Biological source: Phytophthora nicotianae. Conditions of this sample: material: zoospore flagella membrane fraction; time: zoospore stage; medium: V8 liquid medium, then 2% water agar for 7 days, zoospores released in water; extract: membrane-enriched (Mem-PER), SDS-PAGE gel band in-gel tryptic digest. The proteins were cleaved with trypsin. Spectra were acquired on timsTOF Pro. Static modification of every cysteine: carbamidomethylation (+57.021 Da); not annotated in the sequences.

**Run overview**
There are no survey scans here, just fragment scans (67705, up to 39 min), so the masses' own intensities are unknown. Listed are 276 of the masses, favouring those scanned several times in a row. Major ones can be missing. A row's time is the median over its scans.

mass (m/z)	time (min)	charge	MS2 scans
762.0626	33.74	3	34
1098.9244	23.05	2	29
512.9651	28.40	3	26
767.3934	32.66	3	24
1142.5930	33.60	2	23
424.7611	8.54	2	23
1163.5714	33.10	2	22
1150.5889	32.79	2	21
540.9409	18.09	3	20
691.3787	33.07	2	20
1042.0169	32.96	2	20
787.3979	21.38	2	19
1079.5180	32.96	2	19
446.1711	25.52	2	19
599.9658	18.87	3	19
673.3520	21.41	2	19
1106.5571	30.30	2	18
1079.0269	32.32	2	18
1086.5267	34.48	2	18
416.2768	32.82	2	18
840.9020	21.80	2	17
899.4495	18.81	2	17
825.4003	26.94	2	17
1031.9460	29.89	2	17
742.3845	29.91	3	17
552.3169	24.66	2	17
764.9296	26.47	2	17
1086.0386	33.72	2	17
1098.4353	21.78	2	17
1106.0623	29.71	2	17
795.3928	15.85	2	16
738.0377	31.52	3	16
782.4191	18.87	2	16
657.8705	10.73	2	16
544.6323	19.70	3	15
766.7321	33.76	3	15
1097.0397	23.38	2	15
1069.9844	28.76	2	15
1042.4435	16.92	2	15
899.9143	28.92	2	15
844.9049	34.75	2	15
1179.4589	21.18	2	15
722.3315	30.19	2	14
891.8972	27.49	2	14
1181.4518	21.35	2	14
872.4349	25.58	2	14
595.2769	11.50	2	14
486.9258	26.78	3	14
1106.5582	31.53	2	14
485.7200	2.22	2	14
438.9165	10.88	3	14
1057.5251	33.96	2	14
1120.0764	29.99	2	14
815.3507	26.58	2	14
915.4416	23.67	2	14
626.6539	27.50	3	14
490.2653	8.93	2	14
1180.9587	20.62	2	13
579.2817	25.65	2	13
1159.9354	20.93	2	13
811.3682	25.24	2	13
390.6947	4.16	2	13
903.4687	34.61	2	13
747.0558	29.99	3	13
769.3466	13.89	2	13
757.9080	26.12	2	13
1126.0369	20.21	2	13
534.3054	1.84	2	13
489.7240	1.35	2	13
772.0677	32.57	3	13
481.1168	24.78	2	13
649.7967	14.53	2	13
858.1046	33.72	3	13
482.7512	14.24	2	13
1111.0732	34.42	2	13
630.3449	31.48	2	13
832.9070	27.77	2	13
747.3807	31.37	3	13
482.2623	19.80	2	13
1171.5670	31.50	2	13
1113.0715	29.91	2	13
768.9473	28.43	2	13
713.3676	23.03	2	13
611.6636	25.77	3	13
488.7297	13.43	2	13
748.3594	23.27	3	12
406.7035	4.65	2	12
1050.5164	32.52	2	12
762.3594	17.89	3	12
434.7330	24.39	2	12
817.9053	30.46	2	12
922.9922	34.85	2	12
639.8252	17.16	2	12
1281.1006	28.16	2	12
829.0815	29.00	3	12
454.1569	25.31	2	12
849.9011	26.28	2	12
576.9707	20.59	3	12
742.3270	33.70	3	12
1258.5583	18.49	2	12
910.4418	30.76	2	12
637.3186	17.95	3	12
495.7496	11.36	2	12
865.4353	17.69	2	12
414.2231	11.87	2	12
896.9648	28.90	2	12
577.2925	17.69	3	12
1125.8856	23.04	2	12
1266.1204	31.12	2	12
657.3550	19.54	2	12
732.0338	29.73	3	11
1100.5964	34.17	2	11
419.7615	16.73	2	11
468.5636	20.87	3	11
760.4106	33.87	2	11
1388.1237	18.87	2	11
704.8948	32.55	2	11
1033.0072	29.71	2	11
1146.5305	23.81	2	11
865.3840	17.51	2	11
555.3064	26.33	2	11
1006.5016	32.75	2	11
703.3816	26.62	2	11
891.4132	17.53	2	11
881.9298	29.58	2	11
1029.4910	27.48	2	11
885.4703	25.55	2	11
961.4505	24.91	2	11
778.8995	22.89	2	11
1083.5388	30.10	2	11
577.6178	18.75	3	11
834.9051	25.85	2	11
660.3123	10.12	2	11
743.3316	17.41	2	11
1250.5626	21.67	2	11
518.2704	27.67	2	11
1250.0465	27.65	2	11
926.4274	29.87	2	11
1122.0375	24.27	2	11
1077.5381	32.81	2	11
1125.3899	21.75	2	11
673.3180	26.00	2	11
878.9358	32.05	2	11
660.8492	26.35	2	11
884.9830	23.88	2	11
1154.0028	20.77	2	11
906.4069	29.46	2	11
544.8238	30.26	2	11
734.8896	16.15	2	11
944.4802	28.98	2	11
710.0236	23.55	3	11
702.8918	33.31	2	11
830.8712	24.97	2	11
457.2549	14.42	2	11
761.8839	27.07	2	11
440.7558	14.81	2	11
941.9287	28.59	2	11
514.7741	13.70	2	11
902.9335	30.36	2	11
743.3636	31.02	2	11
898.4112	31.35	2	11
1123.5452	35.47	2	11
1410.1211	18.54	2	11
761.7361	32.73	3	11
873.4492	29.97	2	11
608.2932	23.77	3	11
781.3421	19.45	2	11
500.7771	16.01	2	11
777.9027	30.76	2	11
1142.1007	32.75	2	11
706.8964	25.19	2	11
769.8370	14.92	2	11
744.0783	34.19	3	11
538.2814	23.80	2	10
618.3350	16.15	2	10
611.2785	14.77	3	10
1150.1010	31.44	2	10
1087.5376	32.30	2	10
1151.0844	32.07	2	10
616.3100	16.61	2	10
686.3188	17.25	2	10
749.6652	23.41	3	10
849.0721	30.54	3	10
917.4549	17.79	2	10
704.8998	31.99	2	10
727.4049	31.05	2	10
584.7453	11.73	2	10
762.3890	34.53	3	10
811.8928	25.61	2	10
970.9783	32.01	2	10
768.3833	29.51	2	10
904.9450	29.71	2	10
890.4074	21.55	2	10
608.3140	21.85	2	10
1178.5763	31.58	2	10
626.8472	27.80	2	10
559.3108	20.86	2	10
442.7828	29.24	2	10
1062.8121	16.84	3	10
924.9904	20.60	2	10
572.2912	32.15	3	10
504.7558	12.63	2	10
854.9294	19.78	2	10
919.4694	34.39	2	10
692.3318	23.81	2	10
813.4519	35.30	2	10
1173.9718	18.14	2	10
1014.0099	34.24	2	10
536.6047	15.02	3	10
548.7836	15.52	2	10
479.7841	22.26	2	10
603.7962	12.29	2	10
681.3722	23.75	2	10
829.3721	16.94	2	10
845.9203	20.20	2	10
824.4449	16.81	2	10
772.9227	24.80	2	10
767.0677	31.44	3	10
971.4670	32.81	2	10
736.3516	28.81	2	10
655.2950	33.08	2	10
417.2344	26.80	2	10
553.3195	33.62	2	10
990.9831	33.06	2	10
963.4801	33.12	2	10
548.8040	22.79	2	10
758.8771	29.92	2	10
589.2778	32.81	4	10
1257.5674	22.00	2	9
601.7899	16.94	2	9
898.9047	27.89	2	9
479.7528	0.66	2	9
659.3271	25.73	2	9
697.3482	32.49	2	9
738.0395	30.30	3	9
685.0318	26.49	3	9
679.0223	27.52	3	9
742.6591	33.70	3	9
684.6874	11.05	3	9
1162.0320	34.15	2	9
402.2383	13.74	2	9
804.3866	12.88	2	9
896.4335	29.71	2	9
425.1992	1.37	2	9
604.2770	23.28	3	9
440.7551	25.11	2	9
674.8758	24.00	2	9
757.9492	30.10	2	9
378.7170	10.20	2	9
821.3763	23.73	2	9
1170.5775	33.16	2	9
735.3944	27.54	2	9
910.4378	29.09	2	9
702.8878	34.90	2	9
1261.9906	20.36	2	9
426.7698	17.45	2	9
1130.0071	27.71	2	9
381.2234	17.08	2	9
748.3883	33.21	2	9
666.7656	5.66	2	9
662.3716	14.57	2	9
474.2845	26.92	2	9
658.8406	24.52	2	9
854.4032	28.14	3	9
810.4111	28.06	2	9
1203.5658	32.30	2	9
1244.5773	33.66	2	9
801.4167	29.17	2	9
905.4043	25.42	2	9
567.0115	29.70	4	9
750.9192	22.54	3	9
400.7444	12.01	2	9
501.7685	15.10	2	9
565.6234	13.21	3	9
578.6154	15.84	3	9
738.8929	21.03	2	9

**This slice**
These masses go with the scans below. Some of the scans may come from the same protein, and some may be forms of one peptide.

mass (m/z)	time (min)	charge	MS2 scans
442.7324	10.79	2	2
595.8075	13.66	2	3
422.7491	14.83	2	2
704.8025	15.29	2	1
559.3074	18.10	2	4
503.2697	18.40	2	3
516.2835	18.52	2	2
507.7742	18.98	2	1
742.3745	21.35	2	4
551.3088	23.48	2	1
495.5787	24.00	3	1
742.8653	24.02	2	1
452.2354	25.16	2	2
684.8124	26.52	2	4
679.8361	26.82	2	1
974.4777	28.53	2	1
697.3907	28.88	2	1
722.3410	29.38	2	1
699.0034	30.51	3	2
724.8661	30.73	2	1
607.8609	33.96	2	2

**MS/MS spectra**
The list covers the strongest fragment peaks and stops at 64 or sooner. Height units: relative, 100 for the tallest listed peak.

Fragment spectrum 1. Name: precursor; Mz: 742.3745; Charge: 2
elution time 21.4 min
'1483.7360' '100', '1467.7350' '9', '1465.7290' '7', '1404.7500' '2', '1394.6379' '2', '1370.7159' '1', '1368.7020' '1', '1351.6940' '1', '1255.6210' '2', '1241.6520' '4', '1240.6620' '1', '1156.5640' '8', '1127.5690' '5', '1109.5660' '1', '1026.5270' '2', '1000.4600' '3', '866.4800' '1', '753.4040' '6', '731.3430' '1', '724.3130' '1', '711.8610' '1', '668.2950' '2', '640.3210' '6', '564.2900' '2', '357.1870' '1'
Best match: DQITCLLGHNGAGK, probability 99%
Fragment matches:
640.3210  y7
753.4040  y8
866.4800  y9
1026.5270  y10
1127.5690  y11
564.2900  y11^2
1240.6620  y12
1368.7020  y13
731.3430  b6
1109.5660  y11-H2O
1351.6940  y13-NH3
1483.7360  prec

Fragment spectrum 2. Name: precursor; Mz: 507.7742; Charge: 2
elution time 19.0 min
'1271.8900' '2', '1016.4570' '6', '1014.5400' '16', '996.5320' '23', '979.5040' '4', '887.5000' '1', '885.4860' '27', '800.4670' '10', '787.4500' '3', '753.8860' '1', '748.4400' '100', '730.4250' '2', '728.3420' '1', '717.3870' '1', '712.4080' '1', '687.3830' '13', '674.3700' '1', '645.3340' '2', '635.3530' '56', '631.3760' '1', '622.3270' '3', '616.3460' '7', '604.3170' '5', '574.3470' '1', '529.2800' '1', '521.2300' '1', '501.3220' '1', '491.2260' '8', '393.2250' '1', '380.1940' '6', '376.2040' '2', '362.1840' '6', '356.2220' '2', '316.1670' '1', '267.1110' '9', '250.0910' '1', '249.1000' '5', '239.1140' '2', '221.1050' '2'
Best match: EHLELFAR, probability 99%
Fragment matches:
393.2250  y3
635.3530  y5
748.4400  y6
885.4860  y7
267.1110  b2
380.1940  b3
622.3270  b5
376.2040  y3-NH3
730.4250  y6-H2O
249.1000  b2-H2O
362.1840  b3-H2O
491.2260  b4-H2O
604.3170  b5-H2O
239.1140  a2
1014.5400  prec
356.2220  internal LEL

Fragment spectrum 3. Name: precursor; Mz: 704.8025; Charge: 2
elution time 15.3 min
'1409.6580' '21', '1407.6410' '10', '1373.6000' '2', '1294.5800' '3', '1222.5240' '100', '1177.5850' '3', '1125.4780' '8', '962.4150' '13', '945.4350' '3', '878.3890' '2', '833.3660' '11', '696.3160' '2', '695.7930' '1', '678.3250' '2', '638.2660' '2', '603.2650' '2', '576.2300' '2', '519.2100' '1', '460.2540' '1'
Best match: DAPYEEDEDVAR, probability 90%
Fragment matches:
460.2540  y4
833.3660  y7
962.4150  y8
1125.4780  y9
1222.5240  y10
576.2300  b5
695.7930  prec-H2O^2
519.2100  internal PYEE

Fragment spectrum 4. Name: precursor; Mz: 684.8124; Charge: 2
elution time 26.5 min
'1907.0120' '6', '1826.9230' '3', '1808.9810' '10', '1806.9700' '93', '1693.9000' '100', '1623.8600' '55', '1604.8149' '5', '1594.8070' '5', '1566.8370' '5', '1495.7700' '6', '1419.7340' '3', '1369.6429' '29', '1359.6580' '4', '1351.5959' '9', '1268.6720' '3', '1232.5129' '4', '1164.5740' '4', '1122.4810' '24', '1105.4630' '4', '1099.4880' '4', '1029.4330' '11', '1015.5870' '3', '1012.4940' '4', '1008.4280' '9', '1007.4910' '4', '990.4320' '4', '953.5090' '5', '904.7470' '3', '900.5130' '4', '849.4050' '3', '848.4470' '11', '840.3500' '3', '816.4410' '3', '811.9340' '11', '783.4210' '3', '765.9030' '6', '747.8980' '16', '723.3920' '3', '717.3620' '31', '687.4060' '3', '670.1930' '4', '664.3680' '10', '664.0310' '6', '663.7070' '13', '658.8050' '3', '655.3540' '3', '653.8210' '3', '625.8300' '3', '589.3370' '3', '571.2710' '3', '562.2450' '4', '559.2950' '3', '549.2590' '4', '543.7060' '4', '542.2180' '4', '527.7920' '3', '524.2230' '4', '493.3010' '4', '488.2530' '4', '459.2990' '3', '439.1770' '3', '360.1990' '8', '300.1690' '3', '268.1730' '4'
Best match: FVNCMPAWDTK, probability 90%
Fragment matches:
549.2590  y4
717.3620  y6
1008.4280  y8
1122.4810  y9
990.4320  y8-H2O
1105.4630  y9-NH3
Further peaks fit a co-eluting peptide: M(ox)VIAGAGAVDHSQLVELAQK (3+), giving b5 488.2530, b6 559.2950, y6 687.4060, y18 1806.9700

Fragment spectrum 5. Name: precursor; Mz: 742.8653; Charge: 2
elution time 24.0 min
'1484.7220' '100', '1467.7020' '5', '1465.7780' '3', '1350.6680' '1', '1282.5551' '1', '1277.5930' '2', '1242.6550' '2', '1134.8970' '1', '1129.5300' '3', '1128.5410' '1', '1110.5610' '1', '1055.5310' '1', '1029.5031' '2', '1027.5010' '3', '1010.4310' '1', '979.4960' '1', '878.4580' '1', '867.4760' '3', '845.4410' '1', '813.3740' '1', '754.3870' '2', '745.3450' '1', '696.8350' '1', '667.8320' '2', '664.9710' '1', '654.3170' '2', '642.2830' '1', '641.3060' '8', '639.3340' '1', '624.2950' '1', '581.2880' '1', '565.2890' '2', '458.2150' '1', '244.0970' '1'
Compared with scan 1, the neutral mass is about 0.98 Da heavier. Shifted by that mass: scan 1's y7 to 641.3060, y8 to 754.3870, y9 to 867.4760, y10 to 1027.5010, y11 to 1128.5410.
Best match: DQITCLLGHN(deam)GAGK, probability 55%
Fragment matches:
641.3060  y7
754.3870  y8
867.4760  y9
1027.5010  y10
1128.5410  y11
244.0970  b2
1110.5610  y11-H2O
1484.7220  prec

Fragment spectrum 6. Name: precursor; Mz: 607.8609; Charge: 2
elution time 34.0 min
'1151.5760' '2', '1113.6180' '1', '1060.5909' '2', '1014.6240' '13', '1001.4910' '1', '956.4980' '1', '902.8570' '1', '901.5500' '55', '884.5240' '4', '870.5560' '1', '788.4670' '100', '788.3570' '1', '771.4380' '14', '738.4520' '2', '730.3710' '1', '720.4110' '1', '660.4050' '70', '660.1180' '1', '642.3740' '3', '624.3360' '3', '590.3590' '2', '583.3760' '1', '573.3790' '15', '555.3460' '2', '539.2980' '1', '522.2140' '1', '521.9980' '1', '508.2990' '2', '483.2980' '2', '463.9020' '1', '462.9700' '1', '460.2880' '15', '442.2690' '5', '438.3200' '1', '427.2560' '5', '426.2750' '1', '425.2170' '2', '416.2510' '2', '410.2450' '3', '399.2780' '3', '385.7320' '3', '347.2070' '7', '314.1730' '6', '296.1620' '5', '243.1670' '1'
Best match: EALLQSLITAR, probability 99%
Fragment matches:
347.2070  y3
460.2880  y4
573.3790  y5
660.4050  y6
788.4670  y7
901.5500  y8
1014.6240  y9
314.1730  b3
427.2560  b4
771.4380  y7-NH3
385.7320  y7-H2O^2
884.5240  y8-NH3
296.1620  b3-H2O
624.3360  b6-H2O
426.2750  internal ALLQ
442.2690  internal LLQS

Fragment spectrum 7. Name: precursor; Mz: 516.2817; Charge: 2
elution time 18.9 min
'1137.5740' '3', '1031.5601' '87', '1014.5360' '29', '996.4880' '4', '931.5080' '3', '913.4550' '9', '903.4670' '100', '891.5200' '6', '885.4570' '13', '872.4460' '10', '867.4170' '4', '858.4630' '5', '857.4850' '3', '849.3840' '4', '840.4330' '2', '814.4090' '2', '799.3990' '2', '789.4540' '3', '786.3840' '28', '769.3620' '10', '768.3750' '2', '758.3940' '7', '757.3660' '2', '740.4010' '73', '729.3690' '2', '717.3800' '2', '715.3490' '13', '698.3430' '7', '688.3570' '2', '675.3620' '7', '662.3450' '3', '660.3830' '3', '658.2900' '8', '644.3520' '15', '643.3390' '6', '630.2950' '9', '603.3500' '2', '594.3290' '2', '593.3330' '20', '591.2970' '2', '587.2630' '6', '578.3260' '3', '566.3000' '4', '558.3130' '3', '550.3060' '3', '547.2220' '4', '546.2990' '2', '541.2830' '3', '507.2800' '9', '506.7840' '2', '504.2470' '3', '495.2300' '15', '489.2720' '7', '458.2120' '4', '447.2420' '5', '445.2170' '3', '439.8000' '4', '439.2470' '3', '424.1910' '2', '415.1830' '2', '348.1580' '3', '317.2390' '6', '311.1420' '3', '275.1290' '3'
Best match: KYFFEAVK, probability 95%
Fragment matches:
593.3330  y5
740.4010  y6
903.4670  y7
715.3490  b5
786.3840  b6
885.4570  b7
768.3750  b6-H2O
769.3620  b6-NH3
758.3940  a6
507.2800  prec-H2O^2
1031.5601  prec
311.1420  internal YF
348.1580  internal FEA
424.1910  internal FFE
458.2120  internal YFF
495.2300  internal FFEA

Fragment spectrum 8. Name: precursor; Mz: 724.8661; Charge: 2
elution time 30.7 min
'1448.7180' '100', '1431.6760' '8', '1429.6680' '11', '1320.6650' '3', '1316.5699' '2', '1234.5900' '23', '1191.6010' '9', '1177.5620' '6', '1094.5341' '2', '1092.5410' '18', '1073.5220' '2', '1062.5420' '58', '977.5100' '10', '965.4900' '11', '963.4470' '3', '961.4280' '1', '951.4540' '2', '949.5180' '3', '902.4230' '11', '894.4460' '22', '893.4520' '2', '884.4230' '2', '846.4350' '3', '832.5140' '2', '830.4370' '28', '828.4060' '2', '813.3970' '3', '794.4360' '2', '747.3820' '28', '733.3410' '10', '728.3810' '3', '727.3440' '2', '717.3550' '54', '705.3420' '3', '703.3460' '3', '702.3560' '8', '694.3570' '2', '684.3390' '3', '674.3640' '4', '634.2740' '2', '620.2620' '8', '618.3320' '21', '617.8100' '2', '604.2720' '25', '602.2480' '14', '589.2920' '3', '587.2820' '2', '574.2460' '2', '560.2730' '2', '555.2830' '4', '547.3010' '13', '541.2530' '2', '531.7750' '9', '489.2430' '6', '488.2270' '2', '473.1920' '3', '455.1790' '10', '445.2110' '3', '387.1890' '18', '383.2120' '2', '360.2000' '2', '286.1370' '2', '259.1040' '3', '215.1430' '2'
Best match: TLGDPAFEAPFQR, probability 99%
Fragment matches:
547.3010  y4
618.3320  y5
747.3820  y6
894.4460  y7
965.4900  y8
1062.5420  y9
531.7750  y9^2
1177.5620  y10
589.2920  y10^2
1234.5900  y11
215.1430  b2
387.1890  b4
555.2830  b6
702.3560  b7
902.4230  b9
684.3390  b7-H2O
884.4230  b9-H2O
1448.7180  prec
445.2110  internal PAFE

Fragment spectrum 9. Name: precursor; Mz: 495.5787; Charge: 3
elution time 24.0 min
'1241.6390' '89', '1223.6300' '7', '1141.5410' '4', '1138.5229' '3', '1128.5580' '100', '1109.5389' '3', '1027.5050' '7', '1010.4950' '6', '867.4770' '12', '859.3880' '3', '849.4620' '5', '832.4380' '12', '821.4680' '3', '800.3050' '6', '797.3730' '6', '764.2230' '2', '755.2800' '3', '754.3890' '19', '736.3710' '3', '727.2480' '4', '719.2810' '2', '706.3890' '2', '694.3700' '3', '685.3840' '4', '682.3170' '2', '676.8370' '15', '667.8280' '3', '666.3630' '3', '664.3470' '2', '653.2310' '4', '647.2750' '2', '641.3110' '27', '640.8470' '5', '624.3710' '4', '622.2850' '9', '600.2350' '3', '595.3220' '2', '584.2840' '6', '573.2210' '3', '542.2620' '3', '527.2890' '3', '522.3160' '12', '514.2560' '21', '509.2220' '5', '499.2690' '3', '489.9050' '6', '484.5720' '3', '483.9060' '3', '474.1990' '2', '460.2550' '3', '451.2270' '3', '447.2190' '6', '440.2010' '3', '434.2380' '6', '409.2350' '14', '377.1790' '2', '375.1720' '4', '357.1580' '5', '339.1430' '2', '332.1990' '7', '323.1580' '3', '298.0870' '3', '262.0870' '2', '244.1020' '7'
Relative to scan 1, this peptide measures about 0.98 Da heavier. Moved by the same mass: scan 1's y7 to 641.3110, y8 to 754.3890, y9 to 867.4770, y10 to 1027.5050, y11 to 1128.5580.
Best match: DQITCLLGHN(deam)GAGK, probability 98%
Fragment matches:
332.1990  y4
447.2190  y5
584.2840  y6
641.3110  y7
754.3890  y8
867.4770  y9
434.2380  y9^2
1027.5050  y10
514.2560  y10^2
1128.5580  y11
1241.6390  y12
1010.4950  y10-NH3
1223.6300  y12-H2O
676.8370  y13-NH3^2
489.9050  prec-NH3^3
262.0870  internal TC
375.1720  internal ITC

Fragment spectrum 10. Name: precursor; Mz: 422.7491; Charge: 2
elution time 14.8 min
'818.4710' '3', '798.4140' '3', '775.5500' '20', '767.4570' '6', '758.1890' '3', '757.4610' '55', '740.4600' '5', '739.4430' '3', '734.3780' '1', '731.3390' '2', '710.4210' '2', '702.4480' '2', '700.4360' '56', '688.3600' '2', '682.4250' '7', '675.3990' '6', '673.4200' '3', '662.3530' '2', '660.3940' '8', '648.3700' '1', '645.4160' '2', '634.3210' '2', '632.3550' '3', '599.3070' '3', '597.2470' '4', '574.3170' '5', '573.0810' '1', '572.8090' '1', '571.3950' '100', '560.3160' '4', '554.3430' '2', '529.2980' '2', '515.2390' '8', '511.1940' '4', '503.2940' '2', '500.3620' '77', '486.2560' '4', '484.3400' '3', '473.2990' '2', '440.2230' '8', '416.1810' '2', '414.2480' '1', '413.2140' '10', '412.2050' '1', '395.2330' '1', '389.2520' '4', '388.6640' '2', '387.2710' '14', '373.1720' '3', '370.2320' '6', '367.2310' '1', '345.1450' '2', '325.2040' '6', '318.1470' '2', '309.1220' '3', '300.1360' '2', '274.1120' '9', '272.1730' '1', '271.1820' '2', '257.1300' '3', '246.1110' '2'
Best match: SGEALVIR, probability 99%
Fragment matches:
387.2710  y3
500.3620  y4
571.3950  y5
700.4360  y6
757.4610  y7
345.1450  b4
682.4250  y6-H2O
739.4430  y7-H2O
370.2320  y7-H2O^2
246.1110  a3

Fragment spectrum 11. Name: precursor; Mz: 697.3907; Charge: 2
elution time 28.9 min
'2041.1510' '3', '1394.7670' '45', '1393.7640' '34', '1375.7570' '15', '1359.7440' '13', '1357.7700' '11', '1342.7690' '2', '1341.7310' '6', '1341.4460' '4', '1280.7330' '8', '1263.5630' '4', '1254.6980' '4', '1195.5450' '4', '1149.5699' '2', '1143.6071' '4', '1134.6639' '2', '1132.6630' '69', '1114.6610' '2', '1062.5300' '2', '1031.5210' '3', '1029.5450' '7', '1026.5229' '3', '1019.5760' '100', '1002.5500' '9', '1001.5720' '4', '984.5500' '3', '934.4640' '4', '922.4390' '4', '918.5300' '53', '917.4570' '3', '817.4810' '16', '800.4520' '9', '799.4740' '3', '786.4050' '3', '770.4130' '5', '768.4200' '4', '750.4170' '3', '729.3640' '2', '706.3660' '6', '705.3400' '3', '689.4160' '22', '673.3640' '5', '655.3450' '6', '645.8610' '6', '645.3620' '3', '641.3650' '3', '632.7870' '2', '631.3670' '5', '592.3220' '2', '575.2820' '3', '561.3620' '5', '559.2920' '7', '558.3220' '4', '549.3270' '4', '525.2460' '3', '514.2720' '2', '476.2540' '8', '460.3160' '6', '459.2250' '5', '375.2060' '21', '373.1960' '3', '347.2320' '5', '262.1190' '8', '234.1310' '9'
Best match: NFLTTQQTLLSK, probability 99%
Fragment matches:
347.2320  y3
460.3160  y4
561.3620  y5
689.4160  y6
817.4810  y7
918.5300  y8
1019.5760  y9
1132.6630  y10
262.1190  b2
375.2060  b3
476.2540  b4
934.4640  b8
799.4740  y7-H2O
800.4520  y7-NH3
1001.5720  y9-H2O
1002.5500  y9-NH3
1114.6610  y10-H2O
558.3220  y10-NH3^2
631.3670  y11-H2O^2
459.2250  b4-NH3
559.2920  b5-H2O
1029.5450  b9-H2O
1143.6071  b10-NH3

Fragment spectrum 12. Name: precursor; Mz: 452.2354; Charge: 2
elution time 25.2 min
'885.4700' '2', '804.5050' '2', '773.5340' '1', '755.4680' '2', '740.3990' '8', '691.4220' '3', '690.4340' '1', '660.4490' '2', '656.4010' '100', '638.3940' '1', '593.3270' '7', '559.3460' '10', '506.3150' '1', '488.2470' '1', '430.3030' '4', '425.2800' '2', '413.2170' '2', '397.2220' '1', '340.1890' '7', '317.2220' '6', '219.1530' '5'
Best match: YFFEAVK, probability 90%
Fragment matches:
317.2220  y3
593.3270  y5
740.3990  y6
Further peaks fit a co-eluting peptide: FVPEIIGK (2+), giving y4 430.3030, y5 559.3460, y6 656.4010, y7 755.4680

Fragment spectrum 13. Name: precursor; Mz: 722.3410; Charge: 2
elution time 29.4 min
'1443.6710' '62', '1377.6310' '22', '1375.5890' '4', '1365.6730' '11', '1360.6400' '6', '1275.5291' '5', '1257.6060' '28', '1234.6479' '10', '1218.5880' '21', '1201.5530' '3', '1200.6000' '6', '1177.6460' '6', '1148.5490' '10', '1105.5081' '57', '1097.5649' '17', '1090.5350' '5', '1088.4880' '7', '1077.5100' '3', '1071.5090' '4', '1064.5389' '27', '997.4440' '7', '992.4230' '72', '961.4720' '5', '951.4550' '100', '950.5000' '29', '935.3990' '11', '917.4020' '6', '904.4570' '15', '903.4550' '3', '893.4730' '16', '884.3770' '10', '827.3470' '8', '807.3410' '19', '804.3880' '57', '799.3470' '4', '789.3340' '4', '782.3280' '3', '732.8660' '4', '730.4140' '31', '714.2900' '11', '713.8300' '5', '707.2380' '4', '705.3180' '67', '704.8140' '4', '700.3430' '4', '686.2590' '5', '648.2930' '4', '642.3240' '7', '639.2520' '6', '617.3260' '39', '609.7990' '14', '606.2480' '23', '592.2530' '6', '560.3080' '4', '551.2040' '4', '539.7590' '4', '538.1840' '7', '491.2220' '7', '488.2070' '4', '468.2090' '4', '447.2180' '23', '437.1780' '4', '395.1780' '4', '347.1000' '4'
Best match: GECFGYLGIN(deam)GAGK, probability 90%
Fragment matches:
447.2180  y5
560.3080  y6
617.3260  y7
730.4140  y8
893.4730  y9
950.5000  y10
1097.5649  y11
1257.6060  y12
347.1000  b3
827.3470  b7
884.3770  b8
997.4440  b9
799.3470  a7
713.8300  prec-NH3^2
1443.6710  prec

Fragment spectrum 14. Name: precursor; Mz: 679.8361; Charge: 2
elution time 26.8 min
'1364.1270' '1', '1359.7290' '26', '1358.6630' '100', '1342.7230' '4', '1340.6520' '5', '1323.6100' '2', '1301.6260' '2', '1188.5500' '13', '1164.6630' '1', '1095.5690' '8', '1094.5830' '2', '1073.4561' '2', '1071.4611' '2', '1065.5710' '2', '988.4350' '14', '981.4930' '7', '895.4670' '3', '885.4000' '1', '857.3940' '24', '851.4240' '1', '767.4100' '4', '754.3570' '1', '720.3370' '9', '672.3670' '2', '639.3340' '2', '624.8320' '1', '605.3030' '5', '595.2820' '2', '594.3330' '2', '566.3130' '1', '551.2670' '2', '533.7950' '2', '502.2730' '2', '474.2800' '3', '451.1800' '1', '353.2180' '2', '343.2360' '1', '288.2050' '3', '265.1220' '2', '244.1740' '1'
Best match: GLSLMHDMGEIR, probability 99%
Fragment matches:
288.2050  y2
605.3030  y5
720.3370  y6
857.3940  y7
988.4350  y8
551.2670  y9^2
1188.5500  y10
1301.6260  y11
502.2730  b5
639.3340  b6
754.3570  b7
885.4000  b8
1071.4611  b10
353.2180  b4-H2O
1358.6630  prec

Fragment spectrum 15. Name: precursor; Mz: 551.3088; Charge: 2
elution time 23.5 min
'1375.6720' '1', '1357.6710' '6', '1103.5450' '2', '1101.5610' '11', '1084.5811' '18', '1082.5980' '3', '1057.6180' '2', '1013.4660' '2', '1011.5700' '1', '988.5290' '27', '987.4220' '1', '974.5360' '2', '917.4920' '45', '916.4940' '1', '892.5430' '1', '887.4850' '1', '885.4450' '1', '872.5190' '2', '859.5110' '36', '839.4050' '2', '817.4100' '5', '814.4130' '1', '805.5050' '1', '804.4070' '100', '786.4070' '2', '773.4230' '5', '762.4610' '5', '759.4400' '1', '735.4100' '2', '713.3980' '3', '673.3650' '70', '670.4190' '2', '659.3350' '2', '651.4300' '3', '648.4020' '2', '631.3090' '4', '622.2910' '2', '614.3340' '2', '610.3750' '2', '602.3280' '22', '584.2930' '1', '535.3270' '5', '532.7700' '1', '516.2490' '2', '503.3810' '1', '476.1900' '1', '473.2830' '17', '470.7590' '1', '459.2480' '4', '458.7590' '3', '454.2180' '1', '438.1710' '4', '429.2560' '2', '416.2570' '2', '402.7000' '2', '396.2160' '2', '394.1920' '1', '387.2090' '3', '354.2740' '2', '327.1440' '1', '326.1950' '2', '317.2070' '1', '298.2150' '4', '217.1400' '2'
Best match: IAIMAEGQLR, probability 99%
Fragment matches:
416.2570  y3
473.2830  y4
602.3280  y5
673.3650  y6
804.4070  y7
402.7000  y7^2
917.4920  y8
459.2480  y8^2
988.5290  y9
298.2150  b3
429.2560  b4
814.4130  b8
786.4070  y7-H2O
394.1920  y7-NH3^2
387.2090  internal AIMA

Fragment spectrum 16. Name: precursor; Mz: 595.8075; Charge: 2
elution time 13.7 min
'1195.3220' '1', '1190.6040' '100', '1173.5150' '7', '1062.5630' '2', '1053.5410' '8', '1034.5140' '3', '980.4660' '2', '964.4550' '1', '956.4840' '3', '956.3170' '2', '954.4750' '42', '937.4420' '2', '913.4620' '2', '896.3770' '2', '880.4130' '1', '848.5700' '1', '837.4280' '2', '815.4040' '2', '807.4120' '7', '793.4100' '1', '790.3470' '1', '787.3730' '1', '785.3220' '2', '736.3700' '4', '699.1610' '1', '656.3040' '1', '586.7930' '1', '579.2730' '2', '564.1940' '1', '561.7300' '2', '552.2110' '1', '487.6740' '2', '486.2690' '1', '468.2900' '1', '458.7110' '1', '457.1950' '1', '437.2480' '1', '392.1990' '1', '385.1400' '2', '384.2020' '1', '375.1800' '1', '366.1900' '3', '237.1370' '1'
Best match: HVFAGSLSGGMK, probability 99%
Fragment matches:
392.1990  y4
736.3700  y8
807.4120  y9
954.4750  y10
1053.5410  y11
237.1370  b2
384.2020  b3
913.4620  b10
937.4420  y10-NH3
366.1900  b3-H2O
586.7930  prec-H2O^2
1190.6040  prec

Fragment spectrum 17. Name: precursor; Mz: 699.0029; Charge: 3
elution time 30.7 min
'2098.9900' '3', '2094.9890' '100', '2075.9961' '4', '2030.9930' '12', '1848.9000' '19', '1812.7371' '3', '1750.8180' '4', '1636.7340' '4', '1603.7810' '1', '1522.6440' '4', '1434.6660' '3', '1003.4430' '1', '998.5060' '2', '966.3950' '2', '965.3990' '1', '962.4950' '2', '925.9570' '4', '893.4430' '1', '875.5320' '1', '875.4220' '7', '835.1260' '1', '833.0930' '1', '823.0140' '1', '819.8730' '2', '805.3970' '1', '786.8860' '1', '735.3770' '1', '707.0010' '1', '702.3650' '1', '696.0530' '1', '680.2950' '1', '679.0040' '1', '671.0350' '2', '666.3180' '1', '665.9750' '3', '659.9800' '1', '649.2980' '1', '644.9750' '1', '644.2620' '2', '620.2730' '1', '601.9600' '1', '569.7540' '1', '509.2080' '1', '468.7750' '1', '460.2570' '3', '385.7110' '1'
Best match: VM(ox)VLTTHFM(ox)DEADILGDR, probability 85%
Fragment matches:
460.2570  y4
649.2980  y11^2
1636.7340  y14
875.4220  y15^2
1848.9000  y16

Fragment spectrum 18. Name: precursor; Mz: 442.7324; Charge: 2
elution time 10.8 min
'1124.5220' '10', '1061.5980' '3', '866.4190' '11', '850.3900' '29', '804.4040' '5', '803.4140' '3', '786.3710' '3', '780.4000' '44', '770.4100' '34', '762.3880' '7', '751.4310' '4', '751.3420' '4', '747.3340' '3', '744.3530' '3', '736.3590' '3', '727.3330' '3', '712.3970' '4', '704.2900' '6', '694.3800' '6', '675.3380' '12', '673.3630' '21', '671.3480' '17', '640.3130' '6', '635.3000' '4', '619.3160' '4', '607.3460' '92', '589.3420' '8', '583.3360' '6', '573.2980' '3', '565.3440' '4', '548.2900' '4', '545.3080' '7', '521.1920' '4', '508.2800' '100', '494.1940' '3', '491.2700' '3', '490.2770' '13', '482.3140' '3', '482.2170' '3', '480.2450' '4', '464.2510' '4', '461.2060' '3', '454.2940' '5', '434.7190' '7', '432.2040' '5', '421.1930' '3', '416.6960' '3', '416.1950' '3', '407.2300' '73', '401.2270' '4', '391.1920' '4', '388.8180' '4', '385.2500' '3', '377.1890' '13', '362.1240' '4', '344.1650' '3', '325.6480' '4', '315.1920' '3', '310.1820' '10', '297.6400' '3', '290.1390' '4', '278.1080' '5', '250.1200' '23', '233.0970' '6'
Best match: NYVTPYK, probability 99%
Fragment matches:
310.1820  y2
407.2300  y3
508.2800  y4
607.3460  y5
770.4100  y6
278.1080  b2
377.1890  b3
589.3420  y5-H2O
461.2060  b4-NH3
250.1200  a2

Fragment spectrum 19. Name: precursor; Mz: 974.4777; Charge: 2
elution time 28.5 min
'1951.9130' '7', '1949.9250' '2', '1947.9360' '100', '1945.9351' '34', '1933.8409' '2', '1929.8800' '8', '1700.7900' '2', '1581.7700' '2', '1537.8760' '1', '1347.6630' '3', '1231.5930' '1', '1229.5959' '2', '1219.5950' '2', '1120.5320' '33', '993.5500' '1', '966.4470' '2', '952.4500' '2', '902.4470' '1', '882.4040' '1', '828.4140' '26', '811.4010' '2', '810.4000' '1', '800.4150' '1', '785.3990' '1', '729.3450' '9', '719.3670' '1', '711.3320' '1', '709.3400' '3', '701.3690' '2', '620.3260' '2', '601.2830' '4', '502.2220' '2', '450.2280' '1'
Best match: ALSDDVQVPAGWSSTASEK, probability 90%
Fragment matches:
709.3400  y7
952.4500  y9
1120.5320  y11
1219.5950  y12
1347.6630  y13
882.4040  y17^2
502.2220  b5
601.2830  b6
729.3450  b7
828.4140  b8
711.3320  b7-H2O
810.4000  b8-H2O
811.4010  b8-NH3
800.4150  a8
1947.9360  prec

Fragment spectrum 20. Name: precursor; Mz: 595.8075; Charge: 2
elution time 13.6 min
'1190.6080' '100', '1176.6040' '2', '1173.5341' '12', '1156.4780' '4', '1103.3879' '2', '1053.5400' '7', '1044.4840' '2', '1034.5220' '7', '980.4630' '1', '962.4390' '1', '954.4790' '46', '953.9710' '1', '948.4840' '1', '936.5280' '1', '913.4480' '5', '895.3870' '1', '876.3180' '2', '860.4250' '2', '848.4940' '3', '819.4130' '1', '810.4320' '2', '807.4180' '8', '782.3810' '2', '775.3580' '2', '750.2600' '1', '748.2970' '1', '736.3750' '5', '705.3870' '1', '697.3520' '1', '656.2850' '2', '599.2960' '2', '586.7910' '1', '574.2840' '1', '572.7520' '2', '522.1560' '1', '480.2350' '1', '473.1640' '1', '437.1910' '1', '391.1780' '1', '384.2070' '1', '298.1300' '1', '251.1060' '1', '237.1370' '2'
The same precursor as scan 16 and at about the same time. The peaks in common include that scan's b2, b3, b10, y8, y9, y10 and y11.
Best match: HVFAGSLSGGMK, probability 99%
Fragment matches:
736.3750  y8
807.4180  y9
954.4790  y10
1053.5400  y11
237.1370  b2
384.2070  b3
599.2960  b6
913.4480  b10
1044.4840  b11
586.7910  prec-H2O^2
1190.6080  prec

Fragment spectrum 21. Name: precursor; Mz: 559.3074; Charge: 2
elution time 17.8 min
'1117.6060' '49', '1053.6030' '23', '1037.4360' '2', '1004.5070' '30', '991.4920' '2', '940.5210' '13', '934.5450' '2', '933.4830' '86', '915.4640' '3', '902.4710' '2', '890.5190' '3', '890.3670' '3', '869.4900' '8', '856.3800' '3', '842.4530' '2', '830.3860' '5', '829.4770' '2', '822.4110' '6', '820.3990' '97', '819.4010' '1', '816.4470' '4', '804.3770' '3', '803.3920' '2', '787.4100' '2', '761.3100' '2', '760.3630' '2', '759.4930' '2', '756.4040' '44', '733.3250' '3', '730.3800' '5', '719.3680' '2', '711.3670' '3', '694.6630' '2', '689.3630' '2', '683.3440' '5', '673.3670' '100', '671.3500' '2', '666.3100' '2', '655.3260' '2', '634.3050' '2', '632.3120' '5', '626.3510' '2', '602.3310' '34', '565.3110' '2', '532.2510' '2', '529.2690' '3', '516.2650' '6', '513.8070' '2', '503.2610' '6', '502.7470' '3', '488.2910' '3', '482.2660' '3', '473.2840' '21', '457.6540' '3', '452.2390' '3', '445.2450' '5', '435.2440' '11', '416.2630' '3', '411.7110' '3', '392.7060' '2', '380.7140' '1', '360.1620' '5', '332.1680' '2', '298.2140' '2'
Against scan 15, this peptide measures about 16.00 Da heavier. Shared peaks include scan 15's b3, y3, y4, y5 and y6. Moved by the same mass: that scan's b4 to 445.2450, y7 to 820.3990, y8 to 933.4830, y9 to 1004.5070.
Best match: IAIM(ox)AEGQLR, probability 99%
Fragment matches:
416.2630  y3
473.2840  y4
602.3310  y5
673.3670  y6
820.3990  y7
933.4830  y8
1004.5070  y9
298.2140  b3
445.2450  b4
756.4040  y7-CH4SO
869.4900  y8-CH4SO
915.4640  y8-H2O
940.5210  y9-CH4SO
1117.6060  prec

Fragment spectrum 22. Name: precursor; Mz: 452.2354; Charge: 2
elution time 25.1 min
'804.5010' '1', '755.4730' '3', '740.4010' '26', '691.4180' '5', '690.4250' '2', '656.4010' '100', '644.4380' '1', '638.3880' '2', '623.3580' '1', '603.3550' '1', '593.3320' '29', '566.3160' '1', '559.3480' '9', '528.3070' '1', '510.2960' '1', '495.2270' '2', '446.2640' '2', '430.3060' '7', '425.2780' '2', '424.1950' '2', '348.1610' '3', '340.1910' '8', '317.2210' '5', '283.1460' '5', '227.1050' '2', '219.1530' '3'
The same precursor as scan 12 and at about the same time. Shared peaks include scan 12's y3, y5 and y6.
Best match: YFFEAVK, probability 98%
Fragment matches:
317.2210  y3
446.2640  y4
593.3320  y5
740.4010  y6
283.1460  a2
495.2270  internal FFEA

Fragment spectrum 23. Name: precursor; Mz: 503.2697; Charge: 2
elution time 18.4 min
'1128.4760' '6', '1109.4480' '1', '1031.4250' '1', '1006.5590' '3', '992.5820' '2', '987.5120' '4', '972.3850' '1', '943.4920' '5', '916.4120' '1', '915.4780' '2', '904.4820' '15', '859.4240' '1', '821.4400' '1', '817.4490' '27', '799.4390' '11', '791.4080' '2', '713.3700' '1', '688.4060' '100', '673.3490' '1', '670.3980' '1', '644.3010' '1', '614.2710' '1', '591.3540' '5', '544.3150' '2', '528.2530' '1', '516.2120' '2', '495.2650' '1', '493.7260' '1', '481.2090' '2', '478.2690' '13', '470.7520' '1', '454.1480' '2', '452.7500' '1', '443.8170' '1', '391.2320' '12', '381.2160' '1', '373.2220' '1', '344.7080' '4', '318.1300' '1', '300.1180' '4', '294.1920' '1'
Best match: TSEPISPFK, probability 99%
Fragment matches:
391.2320  y3
478.2690  y4
591.3540  y5
688.4060  y6
344.7080  y6^2
817.4490  y7
904.4820  y8
318.1300  b3
859.4240  b8
670.3980  y6-H2O
799.4390  y7-H2O
300.1180  b3-H2O

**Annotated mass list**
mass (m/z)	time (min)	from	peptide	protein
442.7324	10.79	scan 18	NYVTPYK	ABC transporter domain-containing protein (W2NBW0)
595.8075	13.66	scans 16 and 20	HVFAGSLSGGMK	ABC transporter domain-containing protein (W2NBW0)
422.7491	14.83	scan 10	SGEALVIR	ABC transporter domain-containing protein (W2NBW0)
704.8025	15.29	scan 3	DAPYEEDEDVAR	ABC transporter domain-containing protein (W2NBW0)
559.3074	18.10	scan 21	IAIM(ox)AEGQLR	ABC transporter domain-containing protein (W2NBW0)
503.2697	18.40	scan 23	TSEPISPFK	ABC transporter domain-containing protein (W2NBW0)
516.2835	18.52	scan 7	KYFFEAVK	ABC transporter domain-containing protein (W2NBW0)
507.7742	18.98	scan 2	EHLELFAR	ABC transporter domain-containing protein (W2NBW0)
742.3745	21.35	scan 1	DQITCLLGHNGAGK	ABC transporter domain-containing protein (W2NBW0)
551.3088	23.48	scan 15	IAIMAEGQLR	ABC transporter domain-containing protein (W2NBW0)
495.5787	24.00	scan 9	DQITCLLGHN(deam)GAGK	ABC transporter domain-containing protein (W2NBW0)
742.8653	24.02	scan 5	DQITCLLGHN(deam)GAGK (uncertain)	ABC transporter domain-containing protein (W2NBW0), if the peptide is right
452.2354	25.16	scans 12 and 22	YFFEAVK	ABC transporter domain-containing protein (W2NBW0)
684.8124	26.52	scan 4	FVNCMPAWDTK	ABC transporter domain-containing protein (W2NBW0)
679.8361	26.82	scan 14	GLSLMHDMGEIR	ABC transporter domain-containing protein (W2NBW0)
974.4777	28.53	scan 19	ALSDDVQVPAGWSSTASEK	ABC transporter domain-containing protein (W2NBW0)
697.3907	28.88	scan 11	NFLTTQQTLLSK	ABC transporter domain-containing protein (W2NBW0)
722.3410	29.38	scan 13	GECFGYLGIN(deam)GAGK	ABC transporter domain-containing protein (W2NBW0)
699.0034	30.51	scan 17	VM(ox)VLTTHFM(ox)DEADILGDR	ABC transporter domain-containing protein (W2NBW0)
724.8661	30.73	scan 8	TLGDPAFEAPFQR	ABC transporter domain-containing protein (W2NBW0)
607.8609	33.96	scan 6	EALLQSLITAR	ABC transporter domain-containing protein (W2NBW0)

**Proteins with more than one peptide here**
- Scans 1, 2, 3, 4, 6, 7, 8, 9, 10, 11, 12, 13, 14, 15, 16, 17, 18, 19, 20, 21, 22 and 23: 18 peptides of ABC transporter domain-containing protein (L914_08969, W2NBW0). These scans cover residues 18-29, 60-78, 149-155, 167-174, 267-279, 304-314, 679-686, 712-725, 747-758, 812-823, 868-895, 927-937, 1464-1472, 1518-1529, 1570-1583 and 1636-1643 of its 1948 residues. Scan 5 may belong here too.